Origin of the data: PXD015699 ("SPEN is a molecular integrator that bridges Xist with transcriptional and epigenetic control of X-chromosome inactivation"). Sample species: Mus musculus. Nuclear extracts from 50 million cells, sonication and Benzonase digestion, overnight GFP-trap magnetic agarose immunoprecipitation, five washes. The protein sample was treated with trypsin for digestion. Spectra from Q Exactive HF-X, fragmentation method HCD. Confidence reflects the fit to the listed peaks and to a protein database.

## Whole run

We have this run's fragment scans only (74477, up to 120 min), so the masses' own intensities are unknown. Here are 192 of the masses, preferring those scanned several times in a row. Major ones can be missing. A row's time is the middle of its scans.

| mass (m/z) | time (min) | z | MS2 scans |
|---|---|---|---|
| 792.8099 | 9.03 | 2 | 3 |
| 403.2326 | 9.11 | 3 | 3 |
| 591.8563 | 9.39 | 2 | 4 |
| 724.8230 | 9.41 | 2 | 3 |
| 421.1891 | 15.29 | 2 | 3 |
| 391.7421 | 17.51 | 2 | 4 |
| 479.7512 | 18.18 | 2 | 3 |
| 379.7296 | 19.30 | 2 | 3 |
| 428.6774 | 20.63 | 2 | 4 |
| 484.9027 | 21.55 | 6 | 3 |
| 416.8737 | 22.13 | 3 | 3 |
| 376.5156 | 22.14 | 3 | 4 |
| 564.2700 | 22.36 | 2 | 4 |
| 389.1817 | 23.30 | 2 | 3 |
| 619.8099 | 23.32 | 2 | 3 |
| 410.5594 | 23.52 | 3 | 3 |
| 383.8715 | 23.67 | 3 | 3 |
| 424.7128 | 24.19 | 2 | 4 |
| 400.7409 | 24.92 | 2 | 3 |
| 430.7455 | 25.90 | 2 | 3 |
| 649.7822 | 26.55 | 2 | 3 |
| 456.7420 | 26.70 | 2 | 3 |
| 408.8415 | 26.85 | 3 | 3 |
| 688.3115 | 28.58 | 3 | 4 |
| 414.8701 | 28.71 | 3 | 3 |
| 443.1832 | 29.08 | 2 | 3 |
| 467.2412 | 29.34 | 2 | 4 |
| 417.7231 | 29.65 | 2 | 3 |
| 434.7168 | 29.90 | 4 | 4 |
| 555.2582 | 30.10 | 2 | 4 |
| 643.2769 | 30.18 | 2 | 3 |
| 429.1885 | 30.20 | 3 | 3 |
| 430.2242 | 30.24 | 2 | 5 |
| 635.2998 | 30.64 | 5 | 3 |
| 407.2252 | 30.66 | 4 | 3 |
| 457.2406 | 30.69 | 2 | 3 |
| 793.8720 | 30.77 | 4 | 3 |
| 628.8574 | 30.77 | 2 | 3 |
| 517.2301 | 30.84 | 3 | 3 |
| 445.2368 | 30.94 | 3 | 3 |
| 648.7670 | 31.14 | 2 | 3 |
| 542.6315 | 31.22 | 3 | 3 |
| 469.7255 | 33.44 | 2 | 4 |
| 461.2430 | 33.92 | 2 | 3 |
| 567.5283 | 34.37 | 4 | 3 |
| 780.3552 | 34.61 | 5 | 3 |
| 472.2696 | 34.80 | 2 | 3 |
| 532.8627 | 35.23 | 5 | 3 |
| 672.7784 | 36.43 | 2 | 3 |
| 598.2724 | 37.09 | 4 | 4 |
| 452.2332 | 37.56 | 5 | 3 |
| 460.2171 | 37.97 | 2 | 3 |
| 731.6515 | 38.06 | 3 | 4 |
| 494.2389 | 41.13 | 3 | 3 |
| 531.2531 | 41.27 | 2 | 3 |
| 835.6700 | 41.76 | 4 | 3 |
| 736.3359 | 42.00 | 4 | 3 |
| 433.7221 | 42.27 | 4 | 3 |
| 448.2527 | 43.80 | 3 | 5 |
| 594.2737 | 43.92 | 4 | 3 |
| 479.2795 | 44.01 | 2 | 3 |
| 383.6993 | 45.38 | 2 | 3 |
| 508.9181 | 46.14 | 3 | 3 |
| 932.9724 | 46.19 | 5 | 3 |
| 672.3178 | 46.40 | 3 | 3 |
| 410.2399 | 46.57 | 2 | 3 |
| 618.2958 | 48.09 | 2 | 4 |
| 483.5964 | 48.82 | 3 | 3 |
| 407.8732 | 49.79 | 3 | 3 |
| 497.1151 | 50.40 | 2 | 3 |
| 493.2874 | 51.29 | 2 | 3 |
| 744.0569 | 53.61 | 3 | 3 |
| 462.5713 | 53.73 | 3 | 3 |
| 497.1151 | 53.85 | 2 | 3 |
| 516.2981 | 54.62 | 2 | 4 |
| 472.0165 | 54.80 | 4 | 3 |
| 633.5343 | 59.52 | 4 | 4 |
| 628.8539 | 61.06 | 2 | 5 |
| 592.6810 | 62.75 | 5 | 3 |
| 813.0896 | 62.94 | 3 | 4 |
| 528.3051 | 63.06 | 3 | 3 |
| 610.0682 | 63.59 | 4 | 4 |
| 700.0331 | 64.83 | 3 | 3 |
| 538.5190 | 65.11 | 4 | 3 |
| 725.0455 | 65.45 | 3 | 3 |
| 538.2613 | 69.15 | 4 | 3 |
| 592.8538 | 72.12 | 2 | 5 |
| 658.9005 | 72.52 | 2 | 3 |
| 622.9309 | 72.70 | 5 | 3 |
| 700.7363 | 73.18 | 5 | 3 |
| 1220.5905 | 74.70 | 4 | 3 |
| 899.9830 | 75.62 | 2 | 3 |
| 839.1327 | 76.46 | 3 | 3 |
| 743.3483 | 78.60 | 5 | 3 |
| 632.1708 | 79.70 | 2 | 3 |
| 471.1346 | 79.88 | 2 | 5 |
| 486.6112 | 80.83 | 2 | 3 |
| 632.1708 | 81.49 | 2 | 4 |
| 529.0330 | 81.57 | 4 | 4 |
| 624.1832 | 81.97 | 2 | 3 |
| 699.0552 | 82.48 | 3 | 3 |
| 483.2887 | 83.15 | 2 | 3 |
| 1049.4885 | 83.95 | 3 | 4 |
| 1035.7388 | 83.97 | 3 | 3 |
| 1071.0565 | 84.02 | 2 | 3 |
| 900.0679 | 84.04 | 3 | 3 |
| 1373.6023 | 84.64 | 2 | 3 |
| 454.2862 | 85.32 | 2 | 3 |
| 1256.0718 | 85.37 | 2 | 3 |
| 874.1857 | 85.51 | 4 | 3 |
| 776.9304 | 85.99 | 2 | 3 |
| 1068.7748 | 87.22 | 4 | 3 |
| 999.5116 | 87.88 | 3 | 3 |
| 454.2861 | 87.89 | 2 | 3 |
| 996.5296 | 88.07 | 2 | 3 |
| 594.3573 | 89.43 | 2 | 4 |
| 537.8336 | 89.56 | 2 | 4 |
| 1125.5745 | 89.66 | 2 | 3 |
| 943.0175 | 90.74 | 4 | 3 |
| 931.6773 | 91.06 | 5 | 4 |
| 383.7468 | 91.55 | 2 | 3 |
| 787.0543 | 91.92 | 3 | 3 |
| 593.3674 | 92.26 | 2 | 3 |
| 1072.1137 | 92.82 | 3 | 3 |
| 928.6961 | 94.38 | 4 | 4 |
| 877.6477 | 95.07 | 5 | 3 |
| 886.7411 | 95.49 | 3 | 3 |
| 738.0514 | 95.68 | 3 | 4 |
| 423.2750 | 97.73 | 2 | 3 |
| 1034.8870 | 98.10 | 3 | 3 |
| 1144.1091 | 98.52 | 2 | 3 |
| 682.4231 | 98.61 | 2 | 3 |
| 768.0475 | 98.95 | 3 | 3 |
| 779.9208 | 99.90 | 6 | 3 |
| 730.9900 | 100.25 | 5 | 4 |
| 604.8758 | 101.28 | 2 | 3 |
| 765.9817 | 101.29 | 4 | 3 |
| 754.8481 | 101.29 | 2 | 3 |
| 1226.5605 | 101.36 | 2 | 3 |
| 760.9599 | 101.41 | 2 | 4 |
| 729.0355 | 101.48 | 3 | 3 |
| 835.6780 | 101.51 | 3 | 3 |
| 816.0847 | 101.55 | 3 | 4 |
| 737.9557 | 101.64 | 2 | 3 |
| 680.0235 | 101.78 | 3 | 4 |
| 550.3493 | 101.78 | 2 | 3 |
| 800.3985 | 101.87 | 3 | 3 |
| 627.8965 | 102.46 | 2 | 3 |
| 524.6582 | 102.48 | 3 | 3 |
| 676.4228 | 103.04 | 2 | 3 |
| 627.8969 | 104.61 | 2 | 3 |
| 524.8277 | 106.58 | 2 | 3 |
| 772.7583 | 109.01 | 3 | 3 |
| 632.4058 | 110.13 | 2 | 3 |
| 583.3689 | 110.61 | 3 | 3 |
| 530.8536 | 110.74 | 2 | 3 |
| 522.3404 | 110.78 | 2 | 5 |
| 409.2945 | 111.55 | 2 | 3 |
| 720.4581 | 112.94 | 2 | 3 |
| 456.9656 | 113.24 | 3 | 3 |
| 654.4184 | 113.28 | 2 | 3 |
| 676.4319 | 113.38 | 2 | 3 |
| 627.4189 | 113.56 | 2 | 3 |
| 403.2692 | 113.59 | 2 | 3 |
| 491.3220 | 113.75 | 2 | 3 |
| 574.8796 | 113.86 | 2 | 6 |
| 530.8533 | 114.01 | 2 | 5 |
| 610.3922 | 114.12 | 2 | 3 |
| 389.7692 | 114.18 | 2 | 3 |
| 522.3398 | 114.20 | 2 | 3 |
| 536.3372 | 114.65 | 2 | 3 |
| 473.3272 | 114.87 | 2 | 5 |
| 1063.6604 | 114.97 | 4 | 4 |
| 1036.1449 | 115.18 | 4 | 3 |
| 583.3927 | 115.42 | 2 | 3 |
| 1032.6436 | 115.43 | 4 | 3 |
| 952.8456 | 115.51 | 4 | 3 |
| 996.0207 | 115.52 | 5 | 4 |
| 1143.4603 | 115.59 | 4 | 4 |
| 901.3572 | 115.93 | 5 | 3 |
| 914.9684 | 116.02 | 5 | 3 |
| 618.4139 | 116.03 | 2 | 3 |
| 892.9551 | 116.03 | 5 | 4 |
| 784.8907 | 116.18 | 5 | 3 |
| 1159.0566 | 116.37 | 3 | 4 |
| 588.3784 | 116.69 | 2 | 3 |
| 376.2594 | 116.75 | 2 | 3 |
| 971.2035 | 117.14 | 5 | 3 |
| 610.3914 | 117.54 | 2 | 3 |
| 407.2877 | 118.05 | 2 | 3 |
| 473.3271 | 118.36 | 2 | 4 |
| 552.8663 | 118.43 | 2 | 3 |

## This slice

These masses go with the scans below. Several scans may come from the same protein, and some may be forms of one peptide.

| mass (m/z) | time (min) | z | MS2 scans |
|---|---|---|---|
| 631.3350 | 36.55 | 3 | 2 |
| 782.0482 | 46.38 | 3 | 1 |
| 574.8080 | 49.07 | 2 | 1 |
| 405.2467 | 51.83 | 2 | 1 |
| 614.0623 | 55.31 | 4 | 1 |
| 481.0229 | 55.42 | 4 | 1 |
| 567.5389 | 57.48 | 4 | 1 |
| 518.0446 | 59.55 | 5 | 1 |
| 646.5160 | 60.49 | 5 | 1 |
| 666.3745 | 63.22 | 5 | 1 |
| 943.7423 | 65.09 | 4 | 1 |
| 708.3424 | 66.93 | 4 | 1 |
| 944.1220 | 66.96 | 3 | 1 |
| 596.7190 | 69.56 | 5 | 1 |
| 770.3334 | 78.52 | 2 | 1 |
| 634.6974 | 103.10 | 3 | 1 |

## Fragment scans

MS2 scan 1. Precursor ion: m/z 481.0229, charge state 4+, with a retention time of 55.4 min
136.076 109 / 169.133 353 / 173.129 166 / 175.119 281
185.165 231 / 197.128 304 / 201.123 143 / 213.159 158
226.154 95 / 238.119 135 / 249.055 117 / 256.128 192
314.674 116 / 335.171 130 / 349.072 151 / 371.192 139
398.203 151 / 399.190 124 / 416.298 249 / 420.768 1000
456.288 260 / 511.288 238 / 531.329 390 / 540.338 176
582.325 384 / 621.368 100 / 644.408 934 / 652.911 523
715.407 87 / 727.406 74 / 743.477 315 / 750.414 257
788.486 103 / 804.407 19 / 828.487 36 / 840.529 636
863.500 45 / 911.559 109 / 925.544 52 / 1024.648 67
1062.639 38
Interpretation: not identified

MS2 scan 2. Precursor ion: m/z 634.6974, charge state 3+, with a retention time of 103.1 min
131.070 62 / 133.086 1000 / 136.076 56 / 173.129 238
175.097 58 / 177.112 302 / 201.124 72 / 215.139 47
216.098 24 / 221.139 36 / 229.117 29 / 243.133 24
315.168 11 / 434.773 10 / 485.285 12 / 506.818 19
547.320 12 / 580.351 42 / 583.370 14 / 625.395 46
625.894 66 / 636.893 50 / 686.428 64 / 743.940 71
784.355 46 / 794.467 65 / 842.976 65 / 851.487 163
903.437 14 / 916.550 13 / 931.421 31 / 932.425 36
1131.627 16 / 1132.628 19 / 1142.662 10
Interpretation: SLNTDVLFGLLREVVAR 90%
Source protein: Pre-mRNA-splicing factor ATP-dependent RNA helicase PRP16 (Dhx38, Q80X98)
Peak annotations:
  173.129 a2
  201.124 b2
  315.168 b3
  506.818 y9++
  580.351 y10++
  636.893 y11++
  686.428 y12++
  743.940 y13++
  794.467 y14++
  842.976 y15-NH3++
  851.487 y15++
  1142.662 y10-NH3

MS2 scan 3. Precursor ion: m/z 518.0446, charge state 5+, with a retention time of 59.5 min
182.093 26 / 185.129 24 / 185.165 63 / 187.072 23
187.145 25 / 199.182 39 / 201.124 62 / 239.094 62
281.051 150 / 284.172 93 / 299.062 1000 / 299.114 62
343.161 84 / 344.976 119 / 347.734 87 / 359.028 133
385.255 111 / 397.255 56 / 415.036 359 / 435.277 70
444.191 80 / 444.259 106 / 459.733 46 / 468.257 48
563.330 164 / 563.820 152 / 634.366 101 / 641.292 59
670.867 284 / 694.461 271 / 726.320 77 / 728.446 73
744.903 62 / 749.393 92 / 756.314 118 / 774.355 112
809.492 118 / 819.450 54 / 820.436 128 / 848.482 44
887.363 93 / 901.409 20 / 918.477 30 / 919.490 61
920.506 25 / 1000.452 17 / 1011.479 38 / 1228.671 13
Interpretation: ESLREADLDHYSAVIMDEAHER 60%
Source protein: Pre-mRNA-splicing factor ATP-dependent RNA helicase PRP16 (Dhx38, Q80X98), if the peptide is right
Peak annotations:
  444.191 y7++
  468.257 b4-H2O
  641.292 y5
  756.314 y6
  887.363 y7
  1000.452 y8
  1011.479 b9-H2O

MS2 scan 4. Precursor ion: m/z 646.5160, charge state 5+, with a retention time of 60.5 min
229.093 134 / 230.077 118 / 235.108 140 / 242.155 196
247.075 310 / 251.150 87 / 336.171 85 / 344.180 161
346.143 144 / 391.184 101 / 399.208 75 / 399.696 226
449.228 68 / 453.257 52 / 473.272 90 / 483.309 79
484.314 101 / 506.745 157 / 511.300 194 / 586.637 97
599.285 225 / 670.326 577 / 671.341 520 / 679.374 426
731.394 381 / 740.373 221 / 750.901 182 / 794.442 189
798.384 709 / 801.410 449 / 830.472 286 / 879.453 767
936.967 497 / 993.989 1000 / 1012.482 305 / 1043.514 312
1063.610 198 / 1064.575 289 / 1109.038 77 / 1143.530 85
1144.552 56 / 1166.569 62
Interpretation: NQREAAQVDMVNDGVEDLRGKYGTMIYR 90%
Source protein: Glutathione S-transferase P 2 (Gstp2, P46425)
Peak annotations:
  230.077 internal ND
  247.075 internal DM
  346.143 internal VDM
  391.184 b7-NH3++
  399.208 b3
  399.696 b7++
  449.228 b8++
  453.257 y11+++
  506.745 b9++
  586.637 y15+++
  599.285 b5
  670.326 b6
  679.374 y11++
  740.373 y6
  798.384 b7
  801.410 y13++
  879.453 y15++
  936.967 y16++
  993.989 y17++
  1012.482 b9
  1043.514 y18++
  1109.038 y19++
  1143.530 b10
  1166.569 y20++

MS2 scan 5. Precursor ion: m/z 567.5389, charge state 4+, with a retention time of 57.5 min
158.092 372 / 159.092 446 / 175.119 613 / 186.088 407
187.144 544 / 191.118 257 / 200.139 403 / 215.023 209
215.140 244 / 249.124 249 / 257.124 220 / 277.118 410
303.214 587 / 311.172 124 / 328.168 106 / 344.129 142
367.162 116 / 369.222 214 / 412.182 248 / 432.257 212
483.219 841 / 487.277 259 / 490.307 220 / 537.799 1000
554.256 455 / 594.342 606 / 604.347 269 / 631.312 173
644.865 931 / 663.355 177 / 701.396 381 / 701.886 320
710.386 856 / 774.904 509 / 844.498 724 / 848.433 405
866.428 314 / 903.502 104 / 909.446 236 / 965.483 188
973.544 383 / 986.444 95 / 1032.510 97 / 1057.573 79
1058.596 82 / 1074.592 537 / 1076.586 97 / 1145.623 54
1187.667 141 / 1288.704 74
Interpretation: ESVNAAFEMTLTEGNKLEKR 99%
Source protein: Enoyl-CoA hydratase, mitochondrial (Echs1, Q8BH95)
Peak annotations:
  158.092 y1-NH3
  175.119 y1
  186.088 internal NA
  187.144 internal TL-CO
  215.140 internal TL
  249.124 internal FE-CO
  257.124 internal NAA
  277.118 internal FE
  303.214 y2
  412.182 b4-H2O
  432.257 y3
  483.219 b5-H2O
  487.277 y8++
  537.799 y9++
  554.256 b6-H2O
  594.342 y10++
  644.865 y11++
  710.386 y12++
  774.904 y13++
  844.498 y7
  848.433 y14++
  909.446 b17-H2O++
  973.544 y8
  1057.573 y9-NH3
  1074.592 y9
  1187.667 y10

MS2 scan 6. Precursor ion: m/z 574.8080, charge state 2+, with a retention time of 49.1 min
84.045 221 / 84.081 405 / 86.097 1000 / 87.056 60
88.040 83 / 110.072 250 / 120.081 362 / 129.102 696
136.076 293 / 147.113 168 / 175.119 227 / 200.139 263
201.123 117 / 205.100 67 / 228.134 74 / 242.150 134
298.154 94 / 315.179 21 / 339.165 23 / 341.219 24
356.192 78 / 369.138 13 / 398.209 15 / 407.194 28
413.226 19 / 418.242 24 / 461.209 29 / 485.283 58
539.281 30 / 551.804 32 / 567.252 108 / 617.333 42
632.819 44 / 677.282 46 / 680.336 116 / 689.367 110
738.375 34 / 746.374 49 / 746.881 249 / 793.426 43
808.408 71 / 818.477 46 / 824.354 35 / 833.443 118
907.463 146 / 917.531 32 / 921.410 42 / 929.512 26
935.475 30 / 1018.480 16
Interpretation: LQNLISSSMR 99%
Source protein: DNA-directed RNA polymerase I subunit RPA49 (Polr1e, Q8K202)
Peak annotations:
  84.045 imm(Q-NH3)
  86.097 imm(L/I)
  87.056 imm(N)
  175.119 y1
  242.150 b2
  339.165 b3-NH3
  341.219 internal NLI
  356.192 b3
  567.252 y5
  680.336 y6
  793.426 y7
  907.463 y8

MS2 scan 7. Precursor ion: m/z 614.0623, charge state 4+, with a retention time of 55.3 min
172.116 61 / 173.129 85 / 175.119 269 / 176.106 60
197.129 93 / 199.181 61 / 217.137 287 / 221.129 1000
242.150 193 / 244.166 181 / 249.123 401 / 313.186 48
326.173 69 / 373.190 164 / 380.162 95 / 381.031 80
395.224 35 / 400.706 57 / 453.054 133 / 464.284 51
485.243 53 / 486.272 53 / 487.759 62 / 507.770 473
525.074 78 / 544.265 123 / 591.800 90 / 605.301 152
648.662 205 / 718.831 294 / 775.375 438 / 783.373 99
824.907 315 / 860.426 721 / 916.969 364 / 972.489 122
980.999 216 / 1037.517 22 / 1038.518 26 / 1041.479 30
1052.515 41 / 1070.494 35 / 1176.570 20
Interpretation: TFMIQIAVLANHQNGRDTHMR 99%
Source protein: Anaphase-promoting complex subunit 10 (Anapc10, Q8K2H6)
Peak annotations:
  175.119 y1
  221.129 a2
  242.150 internal IQ
  249.123 b2
  313.186 internal QIA
  373.190 internal MIQ
  380.162 b3
  486.272 internal MIQI
  544.265 y4
  718.831 y12++
  775.375 y13++
  824.907 y14++
  860.426 y15++
  916.969 y16++
  972.489 y17-NH3++
  980.999 y17++

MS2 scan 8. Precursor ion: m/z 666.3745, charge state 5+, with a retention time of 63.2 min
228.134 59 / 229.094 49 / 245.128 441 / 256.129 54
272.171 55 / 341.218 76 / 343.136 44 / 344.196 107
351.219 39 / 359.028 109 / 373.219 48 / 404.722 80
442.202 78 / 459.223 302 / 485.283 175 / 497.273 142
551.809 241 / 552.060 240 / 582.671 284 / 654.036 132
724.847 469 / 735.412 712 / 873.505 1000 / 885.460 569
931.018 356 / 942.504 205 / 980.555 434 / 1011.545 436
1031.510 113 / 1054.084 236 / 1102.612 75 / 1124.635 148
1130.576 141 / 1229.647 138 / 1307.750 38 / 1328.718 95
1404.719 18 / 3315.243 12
Interpretation: LVQKGTEPSALPFVDPNARPLAPEVSIKTPR 90%
Source protein: Multifunctional protein CAD (Cad, B2RQC6)
Peak annotations:
  228.134 internal VQ
  245.128 internal PF
  256.129 internal PSA
  272.171 y2
  341.218 b3
  344.196 internal PFV
  351.219 y6++
  373.219 y3
  459.223 internal PFVD
  497.273 b10-H2O++
  582.671 y16+++
  654.036 y18+++
  735.412 y20+++
  873.505 y16++
  931.018 y17++
  980.555 y18++
  1011.545 b10
  1054.084 y19++
  1102.612 y20++
  1124.635 b11

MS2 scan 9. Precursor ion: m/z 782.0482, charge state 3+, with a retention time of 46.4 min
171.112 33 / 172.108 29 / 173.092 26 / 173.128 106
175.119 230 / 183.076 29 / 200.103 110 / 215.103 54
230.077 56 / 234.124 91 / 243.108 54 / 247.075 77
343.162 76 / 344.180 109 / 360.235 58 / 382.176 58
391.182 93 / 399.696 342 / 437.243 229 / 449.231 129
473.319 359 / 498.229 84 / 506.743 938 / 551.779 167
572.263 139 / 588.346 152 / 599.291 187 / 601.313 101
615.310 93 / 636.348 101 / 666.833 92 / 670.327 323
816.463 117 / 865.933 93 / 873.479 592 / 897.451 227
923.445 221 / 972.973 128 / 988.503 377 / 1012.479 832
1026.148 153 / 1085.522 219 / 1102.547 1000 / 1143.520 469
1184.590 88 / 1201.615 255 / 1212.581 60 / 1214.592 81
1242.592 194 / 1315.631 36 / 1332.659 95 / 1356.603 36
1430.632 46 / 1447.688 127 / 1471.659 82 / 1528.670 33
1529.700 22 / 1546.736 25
Compared with scan 4, the neutral mass is about 884.42 Da lighter. Recurring here: that scan's b5, b6, b7++, b8++, b9, b9++ and b10. Moved by the same mass, divided by the ion's charge: scan 4's y15++ to 437.243 (y8++ here), y17++ to 551.779 (y10++ here), y18++ to 601.313 (y11++ here), y19++ to 666.833 (y12++ here).
Interpretation: NQREAAQVDMVNDGVEDLRGK 99%
Source protein: Glutathione S-transferase P 2 (Gstp2, P46425)
Peak annotations:
  172.108 y3-NH3++
  200.103 internal AQ
  215.103 internal VD
  230.077 internal ND
  243.108 b2
  247.075 internal DM
  343.162 internal QVD
  360.235 y3
  391.182 b7-NH3++
  399.696 b7++
  437.243 y8++
  449.231 b8++
  473.319 y4
  498.229 b9-NH3++
  506.743 b9++
  551.779 y10++
  572.263 b10++
  588.346 y5
  599.291 b5
  601.313 y11++
  666.833 y12++
  670.327 b6
  816.463 y7
  873.479 y8
  897.451 b8
  988.503 y9
  1012.479 b9
  1085.522 y10-NH3
  1102.547 y10
  1143.520 b10
  1184.590 y11-NH3
  1201.615 y11
  1214.592 a11
  1242.592 b11
  1315.631 y12-NH3
  1332.659 y12
  1447.688 y13
  1471.659 b13
  1528.670 b14
  1546.736 y14

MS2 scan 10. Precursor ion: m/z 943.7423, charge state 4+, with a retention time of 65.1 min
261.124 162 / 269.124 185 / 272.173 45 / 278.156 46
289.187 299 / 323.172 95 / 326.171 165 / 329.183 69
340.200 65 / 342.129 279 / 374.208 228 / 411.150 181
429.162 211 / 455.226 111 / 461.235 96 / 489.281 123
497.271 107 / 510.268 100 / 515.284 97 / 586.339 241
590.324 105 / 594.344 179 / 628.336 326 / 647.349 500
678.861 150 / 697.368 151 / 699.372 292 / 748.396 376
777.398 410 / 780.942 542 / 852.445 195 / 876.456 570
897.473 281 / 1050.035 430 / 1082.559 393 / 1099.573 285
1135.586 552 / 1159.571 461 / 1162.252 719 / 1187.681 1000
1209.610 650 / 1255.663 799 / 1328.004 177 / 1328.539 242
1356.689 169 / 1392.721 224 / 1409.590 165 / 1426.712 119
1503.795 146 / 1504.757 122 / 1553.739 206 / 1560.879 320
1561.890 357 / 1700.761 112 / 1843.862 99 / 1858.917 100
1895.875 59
Interpretation: NGRVEIIANDQGNRITPSYVAFTPEGERLIGDAAK 90%
Source protein: Endoplasmic reticulum chaperone BiP (Hspa5, P20029)
Peak annotations:
  289.187 y3
  461.235 y5
  515.284 y10++
  628.336 y12++
  678.861 y13++
  876.456 b16++
  897.473 y25+++
  1050.035 b19++
  1082.559 b10
  1099.573 b20++
  1255.663 y12
  1503.795 y14

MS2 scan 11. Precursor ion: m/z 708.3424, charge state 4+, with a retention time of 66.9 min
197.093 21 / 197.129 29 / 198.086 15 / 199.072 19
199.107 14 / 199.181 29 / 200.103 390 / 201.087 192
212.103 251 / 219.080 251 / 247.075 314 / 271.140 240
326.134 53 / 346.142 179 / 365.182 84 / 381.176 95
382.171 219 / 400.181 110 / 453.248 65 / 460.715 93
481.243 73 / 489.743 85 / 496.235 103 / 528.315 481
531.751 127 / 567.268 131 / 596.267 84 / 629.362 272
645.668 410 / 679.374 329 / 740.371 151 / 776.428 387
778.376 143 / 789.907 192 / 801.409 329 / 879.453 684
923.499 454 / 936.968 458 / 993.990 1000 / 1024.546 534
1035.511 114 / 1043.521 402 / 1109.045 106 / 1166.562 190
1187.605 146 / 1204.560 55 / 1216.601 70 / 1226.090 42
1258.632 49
Relative to scan 4, the neutral mass is about 398.20 Da lighter. Recurring here: that scan's y11+++, y13++, y15++, y16++, y17++, y18++, y19++ and y20++. Moved by the same mass: that scan's b5 to 201.087 (b2 here), b7 to 400.181 (b4 here).
Interpretation: EAAQVDMVNDGVEDLRGKYGTMIYR 90%
Source protein: Glutathione S-transferase P 2 (Gstp2, P46425)
Peak annotations:
  200.103 internal AQ
  201.087 b2
  219.080 internal DM-CO
  247.075 internal DM
  271.140 internal AAQ
  346.142 internal VDM
  382.171 b4-H2O
  400.181 b4
  453.248 y11+++
  481.243 b5-H2O
  596.267 b6-H2O
  679.374 y11++
  740.371 y6
  801.409 y13++
  879.453 y15++
  936.968 y16++
  993.990 y17++
  1043.521 y18++
  1109.045 y19++
  1166.562 y20++
Probably mixed in: GTAYTFFTPGNLK, charge 2, m/z 708.86; its peaks: y5 528.315, y6 629.362, y7 776.428, y8 923.499, y9 1024.546, y10 1187.605

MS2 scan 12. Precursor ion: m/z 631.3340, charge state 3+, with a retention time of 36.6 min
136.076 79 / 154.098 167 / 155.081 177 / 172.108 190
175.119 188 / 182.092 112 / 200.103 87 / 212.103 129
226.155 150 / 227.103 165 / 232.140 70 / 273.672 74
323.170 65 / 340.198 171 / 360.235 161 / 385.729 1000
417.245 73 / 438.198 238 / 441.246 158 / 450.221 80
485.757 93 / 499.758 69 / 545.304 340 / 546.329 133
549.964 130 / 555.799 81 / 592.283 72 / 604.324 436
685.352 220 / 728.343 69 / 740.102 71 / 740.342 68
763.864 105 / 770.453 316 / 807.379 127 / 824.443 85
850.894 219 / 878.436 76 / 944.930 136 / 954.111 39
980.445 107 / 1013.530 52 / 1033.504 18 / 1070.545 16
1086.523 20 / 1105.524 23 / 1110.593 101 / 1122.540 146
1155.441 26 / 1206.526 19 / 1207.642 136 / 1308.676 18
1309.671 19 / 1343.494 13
Interpretation: (ac)-TTPNKTPPGADPKQLER 99%
Source protein: Anaphase-promoting complex subunit 10 (Anapc10, Q8K2H6)
Peak annotations:
  155.081 internal PG
  175.119 y1
  212.103 internal PN
  226.155 internal PK
  227.103 b2-H2O
  323.170 internal PPGA
  340.198 internal PNK
  385.729 y6++
  417.245 y3
  438.198 b4-H2O
  441.246 internal TPNK
  545.304 y4
  549.964 y15+++
  555.799 y10++
  604.324 y11++
  685.352 b6
  770.453 y6
  824.443 y15++
  1013.530 y9
  1105.524 b11-NH3
  1110.593 y10
  1122.540 b11
  1207.642 y11

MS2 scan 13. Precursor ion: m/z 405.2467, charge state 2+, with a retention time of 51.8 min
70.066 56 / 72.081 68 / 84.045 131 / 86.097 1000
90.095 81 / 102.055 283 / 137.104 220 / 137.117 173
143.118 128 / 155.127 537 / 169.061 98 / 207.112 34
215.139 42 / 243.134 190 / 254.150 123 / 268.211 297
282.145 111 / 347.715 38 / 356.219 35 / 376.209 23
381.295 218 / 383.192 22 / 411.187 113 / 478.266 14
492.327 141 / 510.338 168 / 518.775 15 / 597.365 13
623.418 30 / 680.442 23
Interpretation: TTPEIIK(+8) 98%
Source protein: Treslin (Ticrr, Q8BQ33)
Peak annotations:
  70.066 imm(P)
  84.045 imm(E-H2O)
  86.097 imm(L/I)
  102.055 imm(E)
  137.117 y1-H2O
  155.127 y1
  215.139 internal EI-CO
  243.134 internal EI
  268.211 y2
  282.145 b3-H2O
  356.219 internal EII
  381.295 y3
  411.187 b4-H2O
  492.327 y4-H2O
  510.338 y4

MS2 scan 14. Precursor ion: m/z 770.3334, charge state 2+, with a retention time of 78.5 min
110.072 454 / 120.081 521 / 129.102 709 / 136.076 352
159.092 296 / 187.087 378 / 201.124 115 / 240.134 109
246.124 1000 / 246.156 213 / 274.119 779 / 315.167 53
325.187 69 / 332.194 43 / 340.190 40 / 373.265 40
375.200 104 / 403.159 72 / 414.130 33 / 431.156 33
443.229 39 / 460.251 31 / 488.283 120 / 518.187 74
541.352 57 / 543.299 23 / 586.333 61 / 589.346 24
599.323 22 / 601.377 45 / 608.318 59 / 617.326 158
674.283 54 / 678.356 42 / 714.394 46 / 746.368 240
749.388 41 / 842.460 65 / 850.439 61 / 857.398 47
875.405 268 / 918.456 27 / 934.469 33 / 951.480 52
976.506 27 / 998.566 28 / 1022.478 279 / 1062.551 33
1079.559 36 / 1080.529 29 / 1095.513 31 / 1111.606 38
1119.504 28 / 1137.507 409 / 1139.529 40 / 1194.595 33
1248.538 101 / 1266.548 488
Interpretation: SWEDFEEELEAR 99%
Source protein: Treslin (Ticrr, Q8BQ33)
Peak annotations:
  120.081 imm(F)
  159.092 imm(W)
  246.124 a2
  246.156 y2
  274.119 b2
  375.200 y3
  403.159 b3
  431.156 internal WED
  488.283 y4
  518.187 b4
  617.326 y5
  746.368 y6
  857.398 y7-H2O
  875.405 y7
  1022.478 y8
  1119.504 y9-H2O
  1137.507 y9
  1248.538 y10-H2O
  1266.548 y10

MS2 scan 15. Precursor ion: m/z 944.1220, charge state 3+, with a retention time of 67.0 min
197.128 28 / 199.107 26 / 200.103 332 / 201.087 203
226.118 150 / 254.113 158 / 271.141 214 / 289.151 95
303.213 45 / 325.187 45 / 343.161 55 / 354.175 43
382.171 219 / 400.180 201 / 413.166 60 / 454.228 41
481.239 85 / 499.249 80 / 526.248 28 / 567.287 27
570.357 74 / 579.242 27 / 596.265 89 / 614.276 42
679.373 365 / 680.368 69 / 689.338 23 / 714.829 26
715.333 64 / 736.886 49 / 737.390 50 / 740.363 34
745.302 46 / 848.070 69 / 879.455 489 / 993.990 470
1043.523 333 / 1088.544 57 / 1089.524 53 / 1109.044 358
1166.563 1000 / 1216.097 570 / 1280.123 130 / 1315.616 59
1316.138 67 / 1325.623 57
Same neutral mass as scan 11, in a different charge state and at about the same time. The peaks in common include scan 11's b4, y6, y11++, y15++, y17++, y18++, y19++ and y20++.
Interpretation: EAAQVDMVNDGVEDLRGKYGTMIYR 99%
Source protein: Glutathione S-transferase P 2 (Gstp2, P46425)
Peak annotations:
  200.103 internal AQ
  201.087 b2
  254.113 b3-H2O
  271.141 internal AAQ
  343.161 internal QVD
  382.171 b4-H2O
  400.180 b4
  481.239 b5-H2O
  499.249 b5
  596.265 b6-H2O
  614.276 b6
  679.373 y11++
  736.886 y12++
  737.390 y12++ iso1
  740.363 y6
  879.455 y15++
  993.990 y17++
  1043.523 y18++
  1088.544 y9
  1109.044 y19++
  1166.563 y20++
  1216.097 y21++
  1280.123 y22++
  1315.616 y23++

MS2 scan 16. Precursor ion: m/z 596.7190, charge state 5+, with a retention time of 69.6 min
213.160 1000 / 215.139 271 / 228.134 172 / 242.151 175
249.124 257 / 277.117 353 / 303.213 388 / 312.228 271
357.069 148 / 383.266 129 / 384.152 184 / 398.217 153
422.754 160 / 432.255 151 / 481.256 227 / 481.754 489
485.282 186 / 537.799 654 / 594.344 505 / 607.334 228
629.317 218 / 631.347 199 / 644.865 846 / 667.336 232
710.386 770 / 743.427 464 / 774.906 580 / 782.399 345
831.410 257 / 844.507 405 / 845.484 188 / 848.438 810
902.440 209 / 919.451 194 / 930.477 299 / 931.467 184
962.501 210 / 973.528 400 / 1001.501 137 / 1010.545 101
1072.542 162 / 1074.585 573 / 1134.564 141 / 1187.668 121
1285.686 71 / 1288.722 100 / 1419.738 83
Relative to scan 5, the neutral mass is about 712.43 Da heavier. The peaks in common include that scan's y9, y9++, y10, y10++, y11++, y12++, y13++ and y14++.
Interpretation: IVVAMAKESVNAAFEMTLTEGNKLEKR 99%
Source protein: Enoyl-CoA hydratase, mitochondrial (Echs1, Q8BH95)
Peak annotations:
  213.160 b2
  215.139 internal TL
  249.124 internal FE-CO
  277.117 internal FE
  303.213 y2
  312.228 b3
  383.266 b4
  422.754 y7++
  432.255 y3
  537.799 y9++
  594.344 y10++
  607.334 b12++
  644.865 y11++
  710.386 y12++
  774.906 y13++
  844.507 y7
  848.438 y14++
  1074.585 y9
  1187.668 y10
  1288.722 y11

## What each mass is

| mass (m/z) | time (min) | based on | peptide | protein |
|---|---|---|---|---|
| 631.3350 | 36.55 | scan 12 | (ac)-TTPNKTPPGADPKQLER | Anapc10 |
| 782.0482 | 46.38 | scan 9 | NQREAAQVDMVNDGVEDLRGK | Gstp2 |
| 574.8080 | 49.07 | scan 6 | LQNLISSSMR | Polr1e |
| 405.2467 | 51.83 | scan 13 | TTPEIIK(+8) | Ticrr |
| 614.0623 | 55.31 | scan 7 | TFMIQIAVLANHQNGRDTHMR | Anapc10 |
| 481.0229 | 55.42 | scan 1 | unknown | - |
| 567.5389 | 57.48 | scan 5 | ESVNAAFEMTLTEGNKLEKR | Echs1 |
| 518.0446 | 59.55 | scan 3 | ESLREADLDHYSAVIMDEAHER (uncertain) | Dhx38, if the peptide is right |
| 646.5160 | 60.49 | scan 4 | NQREAAQVDMVNDGVEDLRGKYGTMIYR | Gstp2 |
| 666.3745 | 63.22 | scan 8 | LVQKGTEPSALPFVDPNARPLAPEVSIKTPR | Cad |
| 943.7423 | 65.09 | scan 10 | NGRVEIIANDQGNRITPSYVAFTPEGERLIGDAAK | Hspa5 |
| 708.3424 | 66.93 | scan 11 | EAAQVDMVNDGVEDLRGKYGTMIYR | Gstp2 |
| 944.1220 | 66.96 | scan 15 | EAAQVDMVNDGVEDLRGKYGTMIYR | Gstp2 |
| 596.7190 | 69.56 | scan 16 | IVVAMAKESVNAAFEMTLTEGNKLEKR | Echs1 |
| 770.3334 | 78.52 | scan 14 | SWEDFEEELEAR | Ticrr |
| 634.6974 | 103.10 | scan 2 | SLNTDVLFGLLREVVAR | Dhx38 |

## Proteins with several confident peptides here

- Scans 4, 9, 11 and 15: 3 peptides of Glutathione S-transferase P 2 (Gstp2, P46425). These scans cover residues 83-110 of its 210 residues.
- Scans 5 and 16: 2 peptides of Enoyl-CoA hydratase, mitochondrial (Echs1, Q8BH95). These scans cover residues 235-261 of its 290 residues.
- Scans 7 and 12: 2 peptides of Anaphase-promoting complex subunit 10 (Anapc10, Q8K2H6). These scans cover residues 2-18 and 134-154 of its 185 residues.
- Scans 13 and 14: 2 peptides of Treslin (Ticrr, Q8BQ33). These scans cover residues 72-83 and 1662-1668 of its 1889 residues.